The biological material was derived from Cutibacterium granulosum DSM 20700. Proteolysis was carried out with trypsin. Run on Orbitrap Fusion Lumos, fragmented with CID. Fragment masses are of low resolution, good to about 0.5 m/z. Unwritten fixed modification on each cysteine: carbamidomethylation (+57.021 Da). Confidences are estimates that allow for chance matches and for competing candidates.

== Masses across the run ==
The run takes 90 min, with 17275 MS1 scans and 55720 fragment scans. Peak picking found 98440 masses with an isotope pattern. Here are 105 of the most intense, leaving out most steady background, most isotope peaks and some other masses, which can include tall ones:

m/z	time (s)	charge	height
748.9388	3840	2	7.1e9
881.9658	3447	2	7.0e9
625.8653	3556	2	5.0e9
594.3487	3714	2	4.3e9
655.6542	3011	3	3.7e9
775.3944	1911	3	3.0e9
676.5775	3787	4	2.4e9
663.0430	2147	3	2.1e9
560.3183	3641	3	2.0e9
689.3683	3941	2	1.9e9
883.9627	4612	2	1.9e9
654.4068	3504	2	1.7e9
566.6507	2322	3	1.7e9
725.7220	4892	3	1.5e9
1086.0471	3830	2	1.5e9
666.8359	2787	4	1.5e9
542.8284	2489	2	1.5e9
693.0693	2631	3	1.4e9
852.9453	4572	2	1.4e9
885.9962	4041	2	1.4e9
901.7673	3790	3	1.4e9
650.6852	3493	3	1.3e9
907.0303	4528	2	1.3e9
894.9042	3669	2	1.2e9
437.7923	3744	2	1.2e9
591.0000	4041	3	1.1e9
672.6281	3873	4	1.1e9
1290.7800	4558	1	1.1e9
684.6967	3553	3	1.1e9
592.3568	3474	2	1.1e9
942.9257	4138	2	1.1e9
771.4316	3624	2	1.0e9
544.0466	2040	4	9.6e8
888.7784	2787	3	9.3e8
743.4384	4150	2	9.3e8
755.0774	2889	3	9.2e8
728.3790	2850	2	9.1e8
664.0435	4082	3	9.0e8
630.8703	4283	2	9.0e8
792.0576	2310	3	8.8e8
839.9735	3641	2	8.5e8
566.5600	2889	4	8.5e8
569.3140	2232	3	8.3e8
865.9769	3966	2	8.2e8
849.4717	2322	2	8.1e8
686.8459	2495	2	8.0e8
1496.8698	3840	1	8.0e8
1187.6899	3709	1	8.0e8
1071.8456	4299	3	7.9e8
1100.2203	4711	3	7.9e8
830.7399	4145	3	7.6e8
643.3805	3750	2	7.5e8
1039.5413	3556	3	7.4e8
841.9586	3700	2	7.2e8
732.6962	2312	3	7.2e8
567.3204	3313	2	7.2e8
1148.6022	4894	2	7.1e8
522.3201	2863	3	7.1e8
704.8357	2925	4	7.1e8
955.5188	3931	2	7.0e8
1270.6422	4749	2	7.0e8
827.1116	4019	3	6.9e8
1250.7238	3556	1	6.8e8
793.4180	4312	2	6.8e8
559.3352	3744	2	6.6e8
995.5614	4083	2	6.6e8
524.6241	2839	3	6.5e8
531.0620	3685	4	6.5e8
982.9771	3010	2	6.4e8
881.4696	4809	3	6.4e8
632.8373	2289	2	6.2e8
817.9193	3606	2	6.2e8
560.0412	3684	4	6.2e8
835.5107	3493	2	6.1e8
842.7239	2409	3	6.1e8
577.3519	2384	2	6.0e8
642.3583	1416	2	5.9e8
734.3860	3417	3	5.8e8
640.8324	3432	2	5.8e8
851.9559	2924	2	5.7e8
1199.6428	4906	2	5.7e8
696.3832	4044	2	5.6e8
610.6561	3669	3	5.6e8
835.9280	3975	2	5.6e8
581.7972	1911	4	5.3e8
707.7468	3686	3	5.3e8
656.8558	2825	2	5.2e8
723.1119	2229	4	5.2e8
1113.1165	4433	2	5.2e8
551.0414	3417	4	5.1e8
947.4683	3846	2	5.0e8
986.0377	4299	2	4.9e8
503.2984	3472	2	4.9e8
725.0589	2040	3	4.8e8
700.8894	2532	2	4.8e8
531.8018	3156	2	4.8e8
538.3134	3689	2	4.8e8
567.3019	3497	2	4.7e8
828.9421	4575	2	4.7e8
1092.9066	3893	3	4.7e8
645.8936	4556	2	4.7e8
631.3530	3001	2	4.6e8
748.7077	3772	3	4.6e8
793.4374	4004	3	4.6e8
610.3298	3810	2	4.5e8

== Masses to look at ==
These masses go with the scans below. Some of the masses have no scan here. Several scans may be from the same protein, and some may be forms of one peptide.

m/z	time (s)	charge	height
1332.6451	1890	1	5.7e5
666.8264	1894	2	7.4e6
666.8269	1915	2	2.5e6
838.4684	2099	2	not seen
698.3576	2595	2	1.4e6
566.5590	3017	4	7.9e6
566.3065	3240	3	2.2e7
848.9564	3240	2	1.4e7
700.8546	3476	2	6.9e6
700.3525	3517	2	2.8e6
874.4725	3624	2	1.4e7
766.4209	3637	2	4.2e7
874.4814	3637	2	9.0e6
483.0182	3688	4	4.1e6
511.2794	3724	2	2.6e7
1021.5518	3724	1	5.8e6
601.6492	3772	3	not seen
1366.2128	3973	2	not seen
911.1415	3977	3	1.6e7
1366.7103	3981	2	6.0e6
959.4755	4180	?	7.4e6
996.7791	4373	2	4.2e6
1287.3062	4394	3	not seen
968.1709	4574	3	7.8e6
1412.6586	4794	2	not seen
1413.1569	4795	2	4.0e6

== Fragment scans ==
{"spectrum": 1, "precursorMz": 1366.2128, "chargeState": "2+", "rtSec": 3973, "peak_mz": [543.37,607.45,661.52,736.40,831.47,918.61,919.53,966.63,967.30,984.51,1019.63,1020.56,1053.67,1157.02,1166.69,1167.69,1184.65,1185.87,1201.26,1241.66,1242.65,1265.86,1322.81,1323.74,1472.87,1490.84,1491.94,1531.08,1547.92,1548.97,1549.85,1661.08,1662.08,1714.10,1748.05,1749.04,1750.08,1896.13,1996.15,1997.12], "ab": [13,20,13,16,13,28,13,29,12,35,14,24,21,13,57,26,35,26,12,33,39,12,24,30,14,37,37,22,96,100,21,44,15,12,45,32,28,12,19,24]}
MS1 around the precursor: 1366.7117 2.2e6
Peak annotations:
  661.52 y6
  831.47 y8
  918.61 y9
  1019.63 y10
  1265.86 y12
  1322.81 y13
  1490.84 y15
  1547.92 y16
  1661.08 y17
  1748.05 y18
  1996.15 y20
  607.45 b6
  736.40 b7
  984.51 b9
  1184.65 b11
  1241.66 b12
  543.37 y5-NH3
  1472.87 y15-H2O
  966.63 b9-H2O
  1053.67 b10-H2O
  1166.69 b11-H2O
  919.53 y9 M+1
  1167.69 b11-H2O M+1
  1491.94 y15 M+1
  1548.97 y16 M+1
  1662.08 y17 M+1
  1749.04 y18 M+1
  1997.12 y20 M+1
Proposed sequence: LAEHGVETFSIGPAGFVTSGLTQSGLR - 90%

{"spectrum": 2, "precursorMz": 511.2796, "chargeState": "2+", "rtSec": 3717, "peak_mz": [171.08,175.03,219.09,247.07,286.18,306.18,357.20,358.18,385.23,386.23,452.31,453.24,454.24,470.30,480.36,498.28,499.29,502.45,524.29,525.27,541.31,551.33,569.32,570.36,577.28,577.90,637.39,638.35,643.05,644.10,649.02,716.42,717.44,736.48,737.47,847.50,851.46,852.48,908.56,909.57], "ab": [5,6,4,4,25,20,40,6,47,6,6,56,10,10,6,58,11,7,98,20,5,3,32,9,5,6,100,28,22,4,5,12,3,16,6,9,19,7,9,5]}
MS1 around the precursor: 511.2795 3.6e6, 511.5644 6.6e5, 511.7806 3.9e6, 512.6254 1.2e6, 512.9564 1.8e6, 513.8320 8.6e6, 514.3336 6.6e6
Peak annotations:
  175.03 y1
  306.18 y2
  453.24 y3
  524.29 y4
  637.39 y5
  736.48 y6
  851.46 y7
  908.56 y8
  171.08 b2
  286.18 b3
  385.23 b4
  498.28 b5
  569.32 b6
  716.42 b7
  847.50 b8
  480.36 b5-H2O
  551.33 b6-H2O
  470.30 a5
  541.31 a6
  502.45 precursor-H2O++
  386.23 b4 M+1
  454.24 y3 M+1
  499.29 b5 M+1
  525.27 y4 M+1
  570.36 b6 M+1
  638.35 y5 M+1
  717.44 b7 M+1
  737.47 y6 M+1
  852.48 y7 M+1
  909.57 y8 M+1
Proposed sequence: LGDVLAFMR - 99%

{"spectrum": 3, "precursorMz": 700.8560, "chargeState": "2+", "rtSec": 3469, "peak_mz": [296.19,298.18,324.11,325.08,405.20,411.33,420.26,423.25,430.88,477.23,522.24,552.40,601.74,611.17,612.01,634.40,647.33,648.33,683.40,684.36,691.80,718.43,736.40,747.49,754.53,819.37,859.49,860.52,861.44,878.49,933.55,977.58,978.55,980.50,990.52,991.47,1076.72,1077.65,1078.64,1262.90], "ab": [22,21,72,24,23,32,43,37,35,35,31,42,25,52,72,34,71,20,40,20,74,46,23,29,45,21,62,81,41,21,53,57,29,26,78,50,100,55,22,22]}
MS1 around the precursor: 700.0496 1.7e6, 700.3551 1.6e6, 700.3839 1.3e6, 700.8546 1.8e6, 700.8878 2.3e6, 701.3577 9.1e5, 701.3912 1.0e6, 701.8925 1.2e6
Peak annotations:
  420.26 y4
  634.40 y6
  747.49 y7
  878.49 y8
  977.58 y9
  1076.72 y10
  324.11 b2
  423.25 b3
  522.24 b4
  980.50 b8
  405.20 b3-H2O
  296.19 a2
  978.55 y9 M+1
  1077.65 y10 M+1
Proposed sequence: HWVVMLVDGMGR selected as M+1 - 99%

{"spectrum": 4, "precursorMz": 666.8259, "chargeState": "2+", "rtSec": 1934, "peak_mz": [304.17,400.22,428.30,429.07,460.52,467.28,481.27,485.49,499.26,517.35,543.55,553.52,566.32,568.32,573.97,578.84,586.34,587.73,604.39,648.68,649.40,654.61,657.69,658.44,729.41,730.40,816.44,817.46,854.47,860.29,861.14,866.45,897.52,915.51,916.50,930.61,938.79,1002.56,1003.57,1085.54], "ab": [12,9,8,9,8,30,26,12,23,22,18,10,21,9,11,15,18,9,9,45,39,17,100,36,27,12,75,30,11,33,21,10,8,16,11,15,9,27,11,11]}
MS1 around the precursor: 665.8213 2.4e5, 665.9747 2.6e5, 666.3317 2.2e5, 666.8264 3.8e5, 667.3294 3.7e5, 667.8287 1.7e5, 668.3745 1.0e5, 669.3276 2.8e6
Peak annotations:
  304.17 y2
  467.28 y3
  566.32 y4
  729.41 y5
  816.44 y6
  915.51 y7
  1002.56 y8
  517.35 b6
  604.39 b7
  866.45 b9
  897.52 y7-H2O
  400.22 b5-H2O
  499.26 b6-H2O
  586.34 b7-H2O
  657.69 precursor-H2O++
  730.40 y5 M+1
  817.46 y6 M+1
  916.50 y7 M+1
  1003.57 y8 M+1
Proposed sequence: GTTASVSYVYER - 99%

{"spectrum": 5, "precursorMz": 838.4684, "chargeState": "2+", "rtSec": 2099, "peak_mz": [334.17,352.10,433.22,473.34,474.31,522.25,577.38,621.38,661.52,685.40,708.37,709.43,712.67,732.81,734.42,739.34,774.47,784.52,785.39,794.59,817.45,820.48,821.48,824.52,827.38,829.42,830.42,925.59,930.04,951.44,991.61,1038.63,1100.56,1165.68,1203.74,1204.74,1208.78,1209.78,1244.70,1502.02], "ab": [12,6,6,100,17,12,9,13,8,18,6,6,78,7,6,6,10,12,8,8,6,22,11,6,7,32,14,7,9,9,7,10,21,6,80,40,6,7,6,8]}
Peak annotations:
  473.34 y5
  685.40 y7
  712.67 y14++
  352.10 b3
  522.25 b5
  621.38 b6
  734.42 b7
  991.61 b9
  1203.74 b11
  1502.02 b15
  824.52 y8-NH3
  925.59 y9-NH3
  1038.63 y10-NH3
  1208.78 y12-NH3
  334.17 b3-H2O
  433.22 b4-H2O
  817.45 b8-H2O
  829.42 precursor-H2O++
  474.31 y5 M+1
  1204.74 b11 M+1
Proposed sequence: HDVVAVLTRPDAAVGR - 99%

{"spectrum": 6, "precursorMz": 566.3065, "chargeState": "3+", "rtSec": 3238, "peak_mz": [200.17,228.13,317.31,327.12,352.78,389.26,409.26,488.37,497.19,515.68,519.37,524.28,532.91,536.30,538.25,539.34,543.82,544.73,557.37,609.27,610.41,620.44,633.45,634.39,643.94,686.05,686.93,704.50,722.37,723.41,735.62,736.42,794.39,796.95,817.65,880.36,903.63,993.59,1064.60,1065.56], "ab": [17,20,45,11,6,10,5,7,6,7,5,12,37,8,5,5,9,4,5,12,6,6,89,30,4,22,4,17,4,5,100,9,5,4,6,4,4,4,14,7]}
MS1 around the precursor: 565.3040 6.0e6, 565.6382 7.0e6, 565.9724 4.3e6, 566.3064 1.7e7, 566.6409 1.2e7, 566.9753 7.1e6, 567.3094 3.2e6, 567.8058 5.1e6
Peak annotations:
  389.26 y3
  536.30 y4
  633.45 y5
  317.31 y5++
  704.50 y6
  817.65 y7
  409.26 y7++
  686.05 y12++
  735.62 y13++
  228.13 b2
  327.12 b3
  722.37 b6
  880.36 b8
  993.59 b9
  497.19 b9++
  1064.60 b10
  532.91 b10++
  519.37 y4-NH3
  200.17 a2
  634.39 y5 M+1
  1065.56 b10 M+1
Proposed sequence: NLVEEHASLAPFLTR - 99%

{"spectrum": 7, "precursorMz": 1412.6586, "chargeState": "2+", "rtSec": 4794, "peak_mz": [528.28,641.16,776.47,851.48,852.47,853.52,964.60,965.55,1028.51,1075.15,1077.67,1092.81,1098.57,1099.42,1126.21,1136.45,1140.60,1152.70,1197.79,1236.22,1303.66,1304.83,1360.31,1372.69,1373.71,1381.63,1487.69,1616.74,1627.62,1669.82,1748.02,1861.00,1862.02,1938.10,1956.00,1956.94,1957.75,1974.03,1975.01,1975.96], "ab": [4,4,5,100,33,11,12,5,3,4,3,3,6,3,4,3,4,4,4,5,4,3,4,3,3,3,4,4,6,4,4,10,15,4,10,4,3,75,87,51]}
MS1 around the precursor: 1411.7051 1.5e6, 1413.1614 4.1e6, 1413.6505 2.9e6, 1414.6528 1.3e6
Peak annotations:
  528.28 y4
  851.48 y7
  964.60 y8
  1077.67 y9
  1126.21 y20++
  1372.69 b13
  1487.69 b14
  1616.74 b15
  1748.02 b16
  1861.00 b17
  1974.03 b18
  1092.81 b20++
  1956.00 b18-H2O
  852.47 y7 M+1
  965.55 y8 M+1
  1373.71 b13 M+1
  1956.94 b18-H2O M+1
  1975.01 b18 M+1
Proposed sequence: EMSLIGMHGSLTDDEMLIPLLYCEG - 90%

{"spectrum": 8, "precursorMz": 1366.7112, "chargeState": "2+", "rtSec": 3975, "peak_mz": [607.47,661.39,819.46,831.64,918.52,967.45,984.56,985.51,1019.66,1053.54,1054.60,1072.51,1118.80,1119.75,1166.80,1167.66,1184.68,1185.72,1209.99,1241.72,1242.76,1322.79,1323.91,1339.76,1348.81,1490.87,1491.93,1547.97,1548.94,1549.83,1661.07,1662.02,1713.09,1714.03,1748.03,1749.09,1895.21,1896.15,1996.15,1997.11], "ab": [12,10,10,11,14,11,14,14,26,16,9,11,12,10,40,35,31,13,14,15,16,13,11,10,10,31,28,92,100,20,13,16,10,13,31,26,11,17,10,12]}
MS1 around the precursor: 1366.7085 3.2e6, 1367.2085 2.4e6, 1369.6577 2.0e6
Peak annotations:
  661.39 y6
  831.64 y8
  918.52 y9
  1019.66 y10
  1118.80 y11
  1322.79 y13
  1490.87 y15
  1547.97 y16
  1661.07 y17
  1748.03 y18
  1895.21 y19
  1996.15 y20
  1209.99 y24++
  607.47 b6
  984.56 b9
  1184.68 b11
  1241.72 b12
  1713.09 b17
  819.46 b8-H2O
  1053.54 b10-H2O
  1166.80 b11-H2O
  1054.60 b10-H2O M+1
  1119.75 y11 M+1
  1167.66 b11-H2O M+1
  1185.72 b11 M+1
  1323.91 y13 M+1
  1491.93 y15 M+1
  1548.94 y16 M+1
  1662.02 y17 M+1
  1749.09 y18 M+1
  1997.11 y20 M+1
Proposed sequence: LAEHGVETFSIGPAGFVTSGLTQSGLR selected as M+1 - 99%

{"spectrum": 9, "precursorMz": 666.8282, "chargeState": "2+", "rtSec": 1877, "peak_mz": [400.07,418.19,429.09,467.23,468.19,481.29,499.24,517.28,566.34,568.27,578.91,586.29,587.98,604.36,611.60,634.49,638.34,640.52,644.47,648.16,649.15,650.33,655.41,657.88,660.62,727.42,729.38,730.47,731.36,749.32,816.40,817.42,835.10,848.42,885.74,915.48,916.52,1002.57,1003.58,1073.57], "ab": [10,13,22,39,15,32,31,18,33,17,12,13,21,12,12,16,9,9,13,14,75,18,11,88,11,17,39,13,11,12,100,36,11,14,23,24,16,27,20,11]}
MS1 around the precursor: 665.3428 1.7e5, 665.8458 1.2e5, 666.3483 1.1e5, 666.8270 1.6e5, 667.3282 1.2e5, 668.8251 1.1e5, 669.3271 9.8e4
Same precursor as scan 4. Shared peaks include scan 4's b6, b7, y3, y4, y5, y6, y7 and y8.
Peak annotations:
  467.23 y3
  566.34 y4
  729.38 y5
  816.40 y6
  915.48 y7
  1002.57 y8
  1073.57 y9
  587.98 y10++
  638.34 y11++
  418.19 b5
  517.28 b6
  604.36 b7
  499.24 b6-H2O
  586.29 b7-H2O
  749.32 b8-H2O
  848.42 b9-H2O
  657.88 precursor-H2O++
  468.19 y3 M+1
  730.47 y5 M+1
  817.42 y6 M+1
  916.52 y7 M+1
  1003.58 y8 M+1
Proposed sequence: GTTASVSYVYER - 99%

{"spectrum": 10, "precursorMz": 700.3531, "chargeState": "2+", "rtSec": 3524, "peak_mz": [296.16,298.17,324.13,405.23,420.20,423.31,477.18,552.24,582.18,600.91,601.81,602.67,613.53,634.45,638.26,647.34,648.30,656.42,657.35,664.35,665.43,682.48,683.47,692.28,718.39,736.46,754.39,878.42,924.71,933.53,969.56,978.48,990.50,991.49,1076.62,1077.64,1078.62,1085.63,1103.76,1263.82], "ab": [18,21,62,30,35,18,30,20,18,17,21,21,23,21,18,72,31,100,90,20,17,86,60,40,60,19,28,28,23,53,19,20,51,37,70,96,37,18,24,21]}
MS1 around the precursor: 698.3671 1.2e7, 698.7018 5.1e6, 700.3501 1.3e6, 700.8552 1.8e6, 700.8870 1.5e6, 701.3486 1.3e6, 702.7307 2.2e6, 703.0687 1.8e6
Peak annotations:
  420.20 y4
  634.45 y6
  878.42 y8
  1076.62 y10
  324.13 b2
  423.31 b3
  613.53 b11++
  405.23 b3-H2O
  296.16 a2
  692.28 precursor-NH3++
Proposed sequence: HWVVMLVDGMGR - 99%

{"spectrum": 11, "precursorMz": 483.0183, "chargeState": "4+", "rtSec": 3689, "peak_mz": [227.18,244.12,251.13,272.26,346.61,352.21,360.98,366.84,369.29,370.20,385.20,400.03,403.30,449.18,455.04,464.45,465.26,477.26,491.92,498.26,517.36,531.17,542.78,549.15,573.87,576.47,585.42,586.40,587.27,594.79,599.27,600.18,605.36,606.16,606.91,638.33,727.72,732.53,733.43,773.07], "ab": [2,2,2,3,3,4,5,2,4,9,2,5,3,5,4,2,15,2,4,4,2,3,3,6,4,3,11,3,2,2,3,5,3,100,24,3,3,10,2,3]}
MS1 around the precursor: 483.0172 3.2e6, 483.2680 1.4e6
Peak annotations:
  272.26 y2
  385.20 y3
  498.26 y4
  585.42 y5
  732.53 y6
  491.92 y8++
  477.26 b4
  773.07 b13++
  465.26 b8-H2O++
  586.40 y5 M+1
  733.43 y6 M+1
Proposed sequence: IPEHGWINLHFSLLPR - 99%

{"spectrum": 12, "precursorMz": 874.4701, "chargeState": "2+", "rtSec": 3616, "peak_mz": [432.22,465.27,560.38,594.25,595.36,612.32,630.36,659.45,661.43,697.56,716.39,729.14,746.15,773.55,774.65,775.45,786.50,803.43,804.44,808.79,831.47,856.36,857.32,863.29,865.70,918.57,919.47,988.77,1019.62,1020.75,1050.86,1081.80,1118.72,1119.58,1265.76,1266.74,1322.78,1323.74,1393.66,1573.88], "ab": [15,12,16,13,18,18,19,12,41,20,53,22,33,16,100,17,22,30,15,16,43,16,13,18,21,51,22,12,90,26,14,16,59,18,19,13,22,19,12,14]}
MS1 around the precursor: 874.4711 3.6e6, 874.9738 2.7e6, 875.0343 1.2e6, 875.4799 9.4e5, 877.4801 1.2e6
Against scan 1, the neutral mass is about 983.49 Da lighter. Shared peaks include scan 1's y6, y8, y9, y10, y12 and y13.
Peak annotations:
  432.22 y4
  560.38 y5
  661.43 y6
  831.47 y8
  918.57 y9
  1019.62 y10
  1118.72 y11
  1265.76 y12
  1322.78 y13
  1393.66 y14
  697.56 y14++
  746.15 y15++
  630.36 b7
  1573.88 b17
  465.27 b6-H2O
  612.32 b7-H2O
  774.65 y7 or y16++
  865.70 precursor-H2O++
  919.47 y9 M+1
  1020.75 y10 M+1
  1119.58 y11 M+1
  1266.74 y12 M+1
  1323.74 y13 M+1
Proposed sequence: SIGPAGFVTSGLTQSGLR - 99%

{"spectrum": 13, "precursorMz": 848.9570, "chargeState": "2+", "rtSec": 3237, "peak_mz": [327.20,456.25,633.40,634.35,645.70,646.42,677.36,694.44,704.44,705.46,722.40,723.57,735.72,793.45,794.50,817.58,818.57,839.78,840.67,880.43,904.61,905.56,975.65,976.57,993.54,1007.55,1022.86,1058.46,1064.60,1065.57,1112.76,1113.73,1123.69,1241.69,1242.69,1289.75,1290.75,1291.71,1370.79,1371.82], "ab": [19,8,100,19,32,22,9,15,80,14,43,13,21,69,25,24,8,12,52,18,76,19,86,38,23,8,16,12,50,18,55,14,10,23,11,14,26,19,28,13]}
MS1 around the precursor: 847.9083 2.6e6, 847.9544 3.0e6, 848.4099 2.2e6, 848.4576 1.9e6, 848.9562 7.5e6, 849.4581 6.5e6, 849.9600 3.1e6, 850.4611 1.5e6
Same neutral mass as scan 6, at another charge and at about the same time. The peaks in common include scan 6's b6, b8, b9, b10, y5, y6, y7 and y13++.
Peak annotations:
  633.40 y5
  704.44 y6
  817.58 y7
  904.61 y8
  975.65 y9
  1112.76 y10
  1241.69 y11
  1370.79 y12
  735.72 y13++
  327.20 b3
  456.25 b4
  722.40 b6
  793.45 b7
  880.43 b8
  993.54 b9
  1064.60 b10
  1290.75 b12-H2O
  694.44 a6
  634.35 y5 M+1
  723.57 b6 M+1
  794.50 b7 M+1
  818.57 y7 M+1
  905.56 y8 M+1
  976.57 y9 M+1
  1065.57 b10 M+1
  1113.73 y10 M+1
  1242.69 y11 M+1
  1371.82 y12 M+1
Proposed sequence: NLVEEHASLAPFLTR - 99%

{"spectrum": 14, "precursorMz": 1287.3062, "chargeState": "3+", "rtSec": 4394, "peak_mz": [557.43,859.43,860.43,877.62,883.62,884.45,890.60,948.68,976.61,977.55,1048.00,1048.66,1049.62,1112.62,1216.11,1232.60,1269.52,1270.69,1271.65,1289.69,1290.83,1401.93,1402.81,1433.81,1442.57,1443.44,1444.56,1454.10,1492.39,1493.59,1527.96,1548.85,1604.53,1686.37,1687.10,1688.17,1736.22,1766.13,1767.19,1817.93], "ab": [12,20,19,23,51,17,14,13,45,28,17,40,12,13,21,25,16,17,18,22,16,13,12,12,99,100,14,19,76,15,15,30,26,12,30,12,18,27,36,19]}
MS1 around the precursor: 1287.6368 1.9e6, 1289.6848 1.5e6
Peak annotations: no assignments
Proposed sequence: unidentified

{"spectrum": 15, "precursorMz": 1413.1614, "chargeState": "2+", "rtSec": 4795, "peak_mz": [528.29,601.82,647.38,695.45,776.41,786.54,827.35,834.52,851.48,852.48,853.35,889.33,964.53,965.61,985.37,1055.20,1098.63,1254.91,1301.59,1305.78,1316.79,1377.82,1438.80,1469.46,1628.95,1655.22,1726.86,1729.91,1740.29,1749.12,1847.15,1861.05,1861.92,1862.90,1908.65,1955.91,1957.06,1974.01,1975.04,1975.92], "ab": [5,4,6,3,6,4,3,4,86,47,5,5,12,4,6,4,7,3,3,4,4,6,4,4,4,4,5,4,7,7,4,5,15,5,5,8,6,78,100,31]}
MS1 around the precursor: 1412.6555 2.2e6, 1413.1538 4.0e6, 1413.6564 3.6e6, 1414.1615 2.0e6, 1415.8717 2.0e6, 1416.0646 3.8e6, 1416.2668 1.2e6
Peak annotations:
  528.29 y4
  851.48 y7
  964.53 y8
  1861.05 b17
  1974.01 b18
  834.52 y7-NH3
  1729.91 b16-H2O
  1955.91 b18-H2O
  852.48 y7 M+1
  965.61 y8 M+1
  1957.06 b18-H2O M+1
  1975.04 b18 M+1
Proposed sequence: EMSLIGMHGSLTDDEMLIPLLYCEG selected as M+1 - 60%

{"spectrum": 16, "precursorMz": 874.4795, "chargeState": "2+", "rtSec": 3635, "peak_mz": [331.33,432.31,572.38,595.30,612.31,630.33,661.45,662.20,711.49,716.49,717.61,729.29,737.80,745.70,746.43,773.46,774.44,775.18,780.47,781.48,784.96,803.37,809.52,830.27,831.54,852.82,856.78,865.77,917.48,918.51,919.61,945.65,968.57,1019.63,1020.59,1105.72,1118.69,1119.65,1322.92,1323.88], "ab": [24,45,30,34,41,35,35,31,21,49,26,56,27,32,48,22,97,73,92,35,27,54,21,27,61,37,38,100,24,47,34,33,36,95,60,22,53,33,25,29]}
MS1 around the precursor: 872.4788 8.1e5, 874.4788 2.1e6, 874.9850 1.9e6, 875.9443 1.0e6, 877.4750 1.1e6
Same precursor as scan 12 and at about the same time. Recurring here: scan 12's b7, y4, y6, y8, y9, y10, y11 and y13.
Peak annotations:
  432.31 y4
  661.45 y6
  831.54 y8
  918.51 y9
  1019.63 y10
  1118.69 y11
  1322.92 y13
  630.33 b7
  917.48 b10
  612.31 b7-H2O
  711.49 b8-H2O
  774.44 y7 or y16++
  865.77 precursor-H2O++
  919.61 y9 M+1
  1020.59 y10 M+1
  1119.65 y11 M+1
Proposed sequence: SIGPAGFVTSGLTQSGLR - 90%

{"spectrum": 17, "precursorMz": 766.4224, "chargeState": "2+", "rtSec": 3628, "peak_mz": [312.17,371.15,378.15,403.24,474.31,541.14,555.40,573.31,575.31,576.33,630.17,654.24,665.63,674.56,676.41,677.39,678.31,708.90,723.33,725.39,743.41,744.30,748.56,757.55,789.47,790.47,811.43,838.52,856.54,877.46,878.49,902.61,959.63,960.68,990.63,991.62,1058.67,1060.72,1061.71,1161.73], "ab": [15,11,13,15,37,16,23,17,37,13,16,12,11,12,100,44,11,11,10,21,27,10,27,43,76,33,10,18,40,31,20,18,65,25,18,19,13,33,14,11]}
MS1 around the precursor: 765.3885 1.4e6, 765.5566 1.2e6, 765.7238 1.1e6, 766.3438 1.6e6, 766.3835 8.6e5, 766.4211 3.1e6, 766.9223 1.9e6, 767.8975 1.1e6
Peak annotations:
  403.24 y3
  474.31 y4
  575.31 y5
  676.41 y6
  789.47 y7
  902.61 y8
  959.63 y9
  1060.72 y10
  1161.73 y11
  674.56 y13++
  371.15 b4
  573.31 b6
  743.41 b8
  856.54 b9
  1058.67 b11
  555.40 b6-H2O
  725.39 b8-H2O
  838.52 b9-H2O
  757.55 precursor-H2O++
  576.33 y5 M+1
  677.39 y6 M+1
  744.30 b8 M+1
  790.47 y7 M+1
  960.68 y9 M+1
  1061.71 y10 M+1
Proposed sequence: LAADTTGLITTALDR - 99%

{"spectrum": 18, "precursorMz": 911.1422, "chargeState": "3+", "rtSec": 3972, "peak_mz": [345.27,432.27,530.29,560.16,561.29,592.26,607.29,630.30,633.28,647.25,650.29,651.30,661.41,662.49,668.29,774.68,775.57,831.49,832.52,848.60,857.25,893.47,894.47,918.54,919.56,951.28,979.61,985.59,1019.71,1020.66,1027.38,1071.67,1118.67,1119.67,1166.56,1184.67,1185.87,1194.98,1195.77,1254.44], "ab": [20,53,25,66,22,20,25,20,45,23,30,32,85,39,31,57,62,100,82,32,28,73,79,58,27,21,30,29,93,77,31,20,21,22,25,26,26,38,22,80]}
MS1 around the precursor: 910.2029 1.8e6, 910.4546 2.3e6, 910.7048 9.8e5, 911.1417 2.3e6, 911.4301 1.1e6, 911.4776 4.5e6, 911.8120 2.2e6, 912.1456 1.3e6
The same neutral mass as scan 1, at another charge and at about the same time. Shared peaks include scan 1's b6, b11, y6, y8, y9 and y10.
Peak annotations:
  345.27 y3
  432.27 y4
  661.41 y6
  831.49 y8
  918.54 y9
  1019.71 y10
  1118.67 y11
  774.68 y16++
  607.29 b6
  1071.67 b10
  1184.67 b11
  857.25 b17++
  951.28 b19++
  979.61 b20++
  1166.56 b11-H2O
  560.16 y5 or y11++
  662.49 y6 M+1
  919.56 y9 M+1
  1020.66 y10 M+1
Proposed sequence: LAEHGVETFSIGPAGFVTSGLTQSGLR - 99%

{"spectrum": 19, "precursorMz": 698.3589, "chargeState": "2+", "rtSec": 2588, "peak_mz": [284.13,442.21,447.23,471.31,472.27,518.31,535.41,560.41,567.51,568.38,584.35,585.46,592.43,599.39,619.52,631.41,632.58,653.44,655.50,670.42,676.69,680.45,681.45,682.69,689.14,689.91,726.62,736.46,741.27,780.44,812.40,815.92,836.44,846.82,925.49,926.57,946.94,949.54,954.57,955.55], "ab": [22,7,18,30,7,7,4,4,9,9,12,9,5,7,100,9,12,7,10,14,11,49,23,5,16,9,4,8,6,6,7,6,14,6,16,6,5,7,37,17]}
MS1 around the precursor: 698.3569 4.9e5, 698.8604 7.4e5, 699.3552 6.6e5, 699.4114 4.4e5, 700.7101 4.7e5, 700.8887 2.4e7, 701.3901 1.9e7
Peak annotations:
  471.31 y4
  584.35 y5
  655.50 y6
  954.57 y9
  535.41 y10++
  619.52 y12++
  442.21 b5
  670.42 b7
  741.27 b8
  812.40 b9
  925.49 b10
  472.27 y4 M+1
  926.57 b10 M+1
  955.55 y9 M+1
Proposed sequence: SAPADPMAALPQAR - 99%

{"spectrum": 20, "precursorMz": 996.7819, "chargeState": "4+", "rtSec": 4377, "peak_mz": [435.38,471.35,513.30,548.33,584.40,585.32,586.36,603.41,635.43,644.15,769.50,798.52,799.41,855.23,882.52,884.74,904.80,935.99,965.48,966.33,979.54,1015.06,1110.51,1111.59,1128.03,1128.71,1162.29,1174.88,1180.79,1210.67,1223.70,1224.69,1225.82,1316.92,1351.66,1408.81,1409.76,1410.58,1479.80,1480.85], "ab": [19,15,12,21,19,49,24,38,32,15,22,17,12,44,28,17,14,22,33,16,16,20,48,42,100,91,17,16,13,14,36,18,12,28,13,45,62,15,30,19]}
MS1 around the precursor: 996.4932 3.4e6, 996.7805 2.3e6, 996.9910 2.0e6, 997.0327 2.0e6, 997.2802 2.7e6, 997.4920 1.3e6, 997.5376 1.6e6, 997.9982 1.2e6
Peak annotations: no assignments
Proposed sequence: unassigned

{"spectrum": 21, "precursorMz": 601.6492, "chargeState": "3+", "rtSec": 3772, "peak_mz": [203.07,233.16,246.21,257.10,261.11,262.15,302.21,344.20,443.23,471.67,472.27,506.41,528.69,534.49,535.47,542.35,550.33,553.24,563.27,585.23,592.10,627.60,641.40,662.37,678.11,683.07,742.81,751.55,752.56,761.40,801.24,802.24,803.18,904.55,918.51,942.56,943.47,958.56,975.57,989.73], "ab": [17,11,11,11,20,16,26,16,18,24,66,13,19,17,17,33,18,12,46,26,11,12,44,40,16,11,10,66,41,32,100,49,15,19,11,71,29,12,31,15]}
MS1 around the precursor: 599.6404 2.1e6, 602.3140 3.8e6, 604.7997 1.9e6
Peak annotations:
  592.10 y11++
  627.60 y12++
  678.11 y13++
  751.55 y14++
  801.24 y15++
  203.07 b2
  302.21 b3
  550.33 b5
  534.49 y10++ or y15+++
Proposed sequence: AMVFTADQALHMGLLGK - 90%

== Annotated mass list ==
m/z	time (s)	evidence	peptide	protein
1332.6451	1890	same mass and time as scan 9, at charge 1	GTTASVSYVYER	Phosphodiesterase (A0A9X5LU51)
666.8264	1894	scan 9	GTTASVSYVYER	Phosphodiesterase (A0A9X5LU51)
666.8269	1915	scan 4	GTTASVSYVYER	Phosphodiesterase (A0A9X5LU51)
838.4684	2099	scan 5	HDVVAVLTRPDAAVGR	fmt
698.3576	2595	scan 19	SAPADPMAALPQAR	Phosphodiesterase (A0A9X5LU51)
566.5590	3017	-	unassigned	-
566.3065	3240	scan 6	NLVEEHASLAPFLTR	Phosphodiesterase (A0A9X5LU51)
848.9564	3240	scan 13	NLVEEHASLAPFLTR	Phosphodiesterase (A0A9X5LU51)
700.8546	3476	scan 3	HWVVMLVDGMGR selected as M+1	Phosphodiesterase (A0A9X5LU51)
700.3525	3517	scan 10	HWVVMLVDGMGR	Phosphodiesterase (A0A9X5LU51)
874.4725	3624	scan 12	SIGPAGFVTSGLTQSGLR	Phosphodiesterase (A0A9X5LU51)
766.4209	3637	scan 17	LAADTTGLITTALDR	fmt
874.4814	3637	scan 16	SIGPAGFVTSGLTQSGLR	Phosphodiesterase (A0A9X5LU51)
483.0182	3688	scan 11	IPEHGWINLHFSLLPR	fmt
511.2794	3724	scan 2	LGDVLAFMR	Phosphodiesterase (A0A9X5LU51)
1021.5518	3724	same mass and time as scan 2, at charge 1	LGDVLAFMR	Phosphodiesterase (A0A9X5LU51)
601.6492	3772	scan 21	AMVFTADQALHMGLLGK	Phosphodiesterase (A0A9X5LU51)
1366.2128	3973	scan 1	LAEHGVETFSIGPAGFVTSGLTQSGLR	Phosphodiesterase (A0A9X5LU51)
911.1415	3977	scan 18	LAEHGVETFSIGPAGFVTSGLTQSGLR	Phosphodiesterase (A0A9X5LU51)
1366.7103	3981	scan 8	LAEHGVETFSIGPAGFVTSGLTQSGLR selected as M+1	Phosphodiesterase (A0A9X5LU51)
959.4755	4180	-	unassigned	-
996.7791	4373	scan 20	unassigned	-
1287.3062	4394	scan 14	unassigned	-
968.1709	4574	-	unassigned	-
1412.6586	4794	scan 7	EMSLIGMHGSLTDDEMLIPLLYCEG	Phosphodiesterase (A0A9X5LU51)
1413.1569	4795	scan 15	EMSLIGMHGSLTDDEMLIPLLYCEG selected as M+1 (uncertain)	Phosphodiesterase (A0A9X5LU51), if the peptide is right

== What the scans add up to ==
- Scans 1, 2, 3, 4, 6, 7, 8, 9, 10, 12, 13, 16, 18, 19 and 21: 9 peptides of Phosphodiesterase (L860_04770, A0A9X5LU51). These scans cover residues 31-71, 141-167, 193-204, 305-321, 330-338 and 351-375 of its 375 residues. Scan 15 may belong here too.
- Scans 5, 11 and 17: 3 peptides of Methionyl-tRNA formyltransferase (fmt, U1FG09). These scans cover residues 25-40, 99-114 and 169-183 of its 315 residues.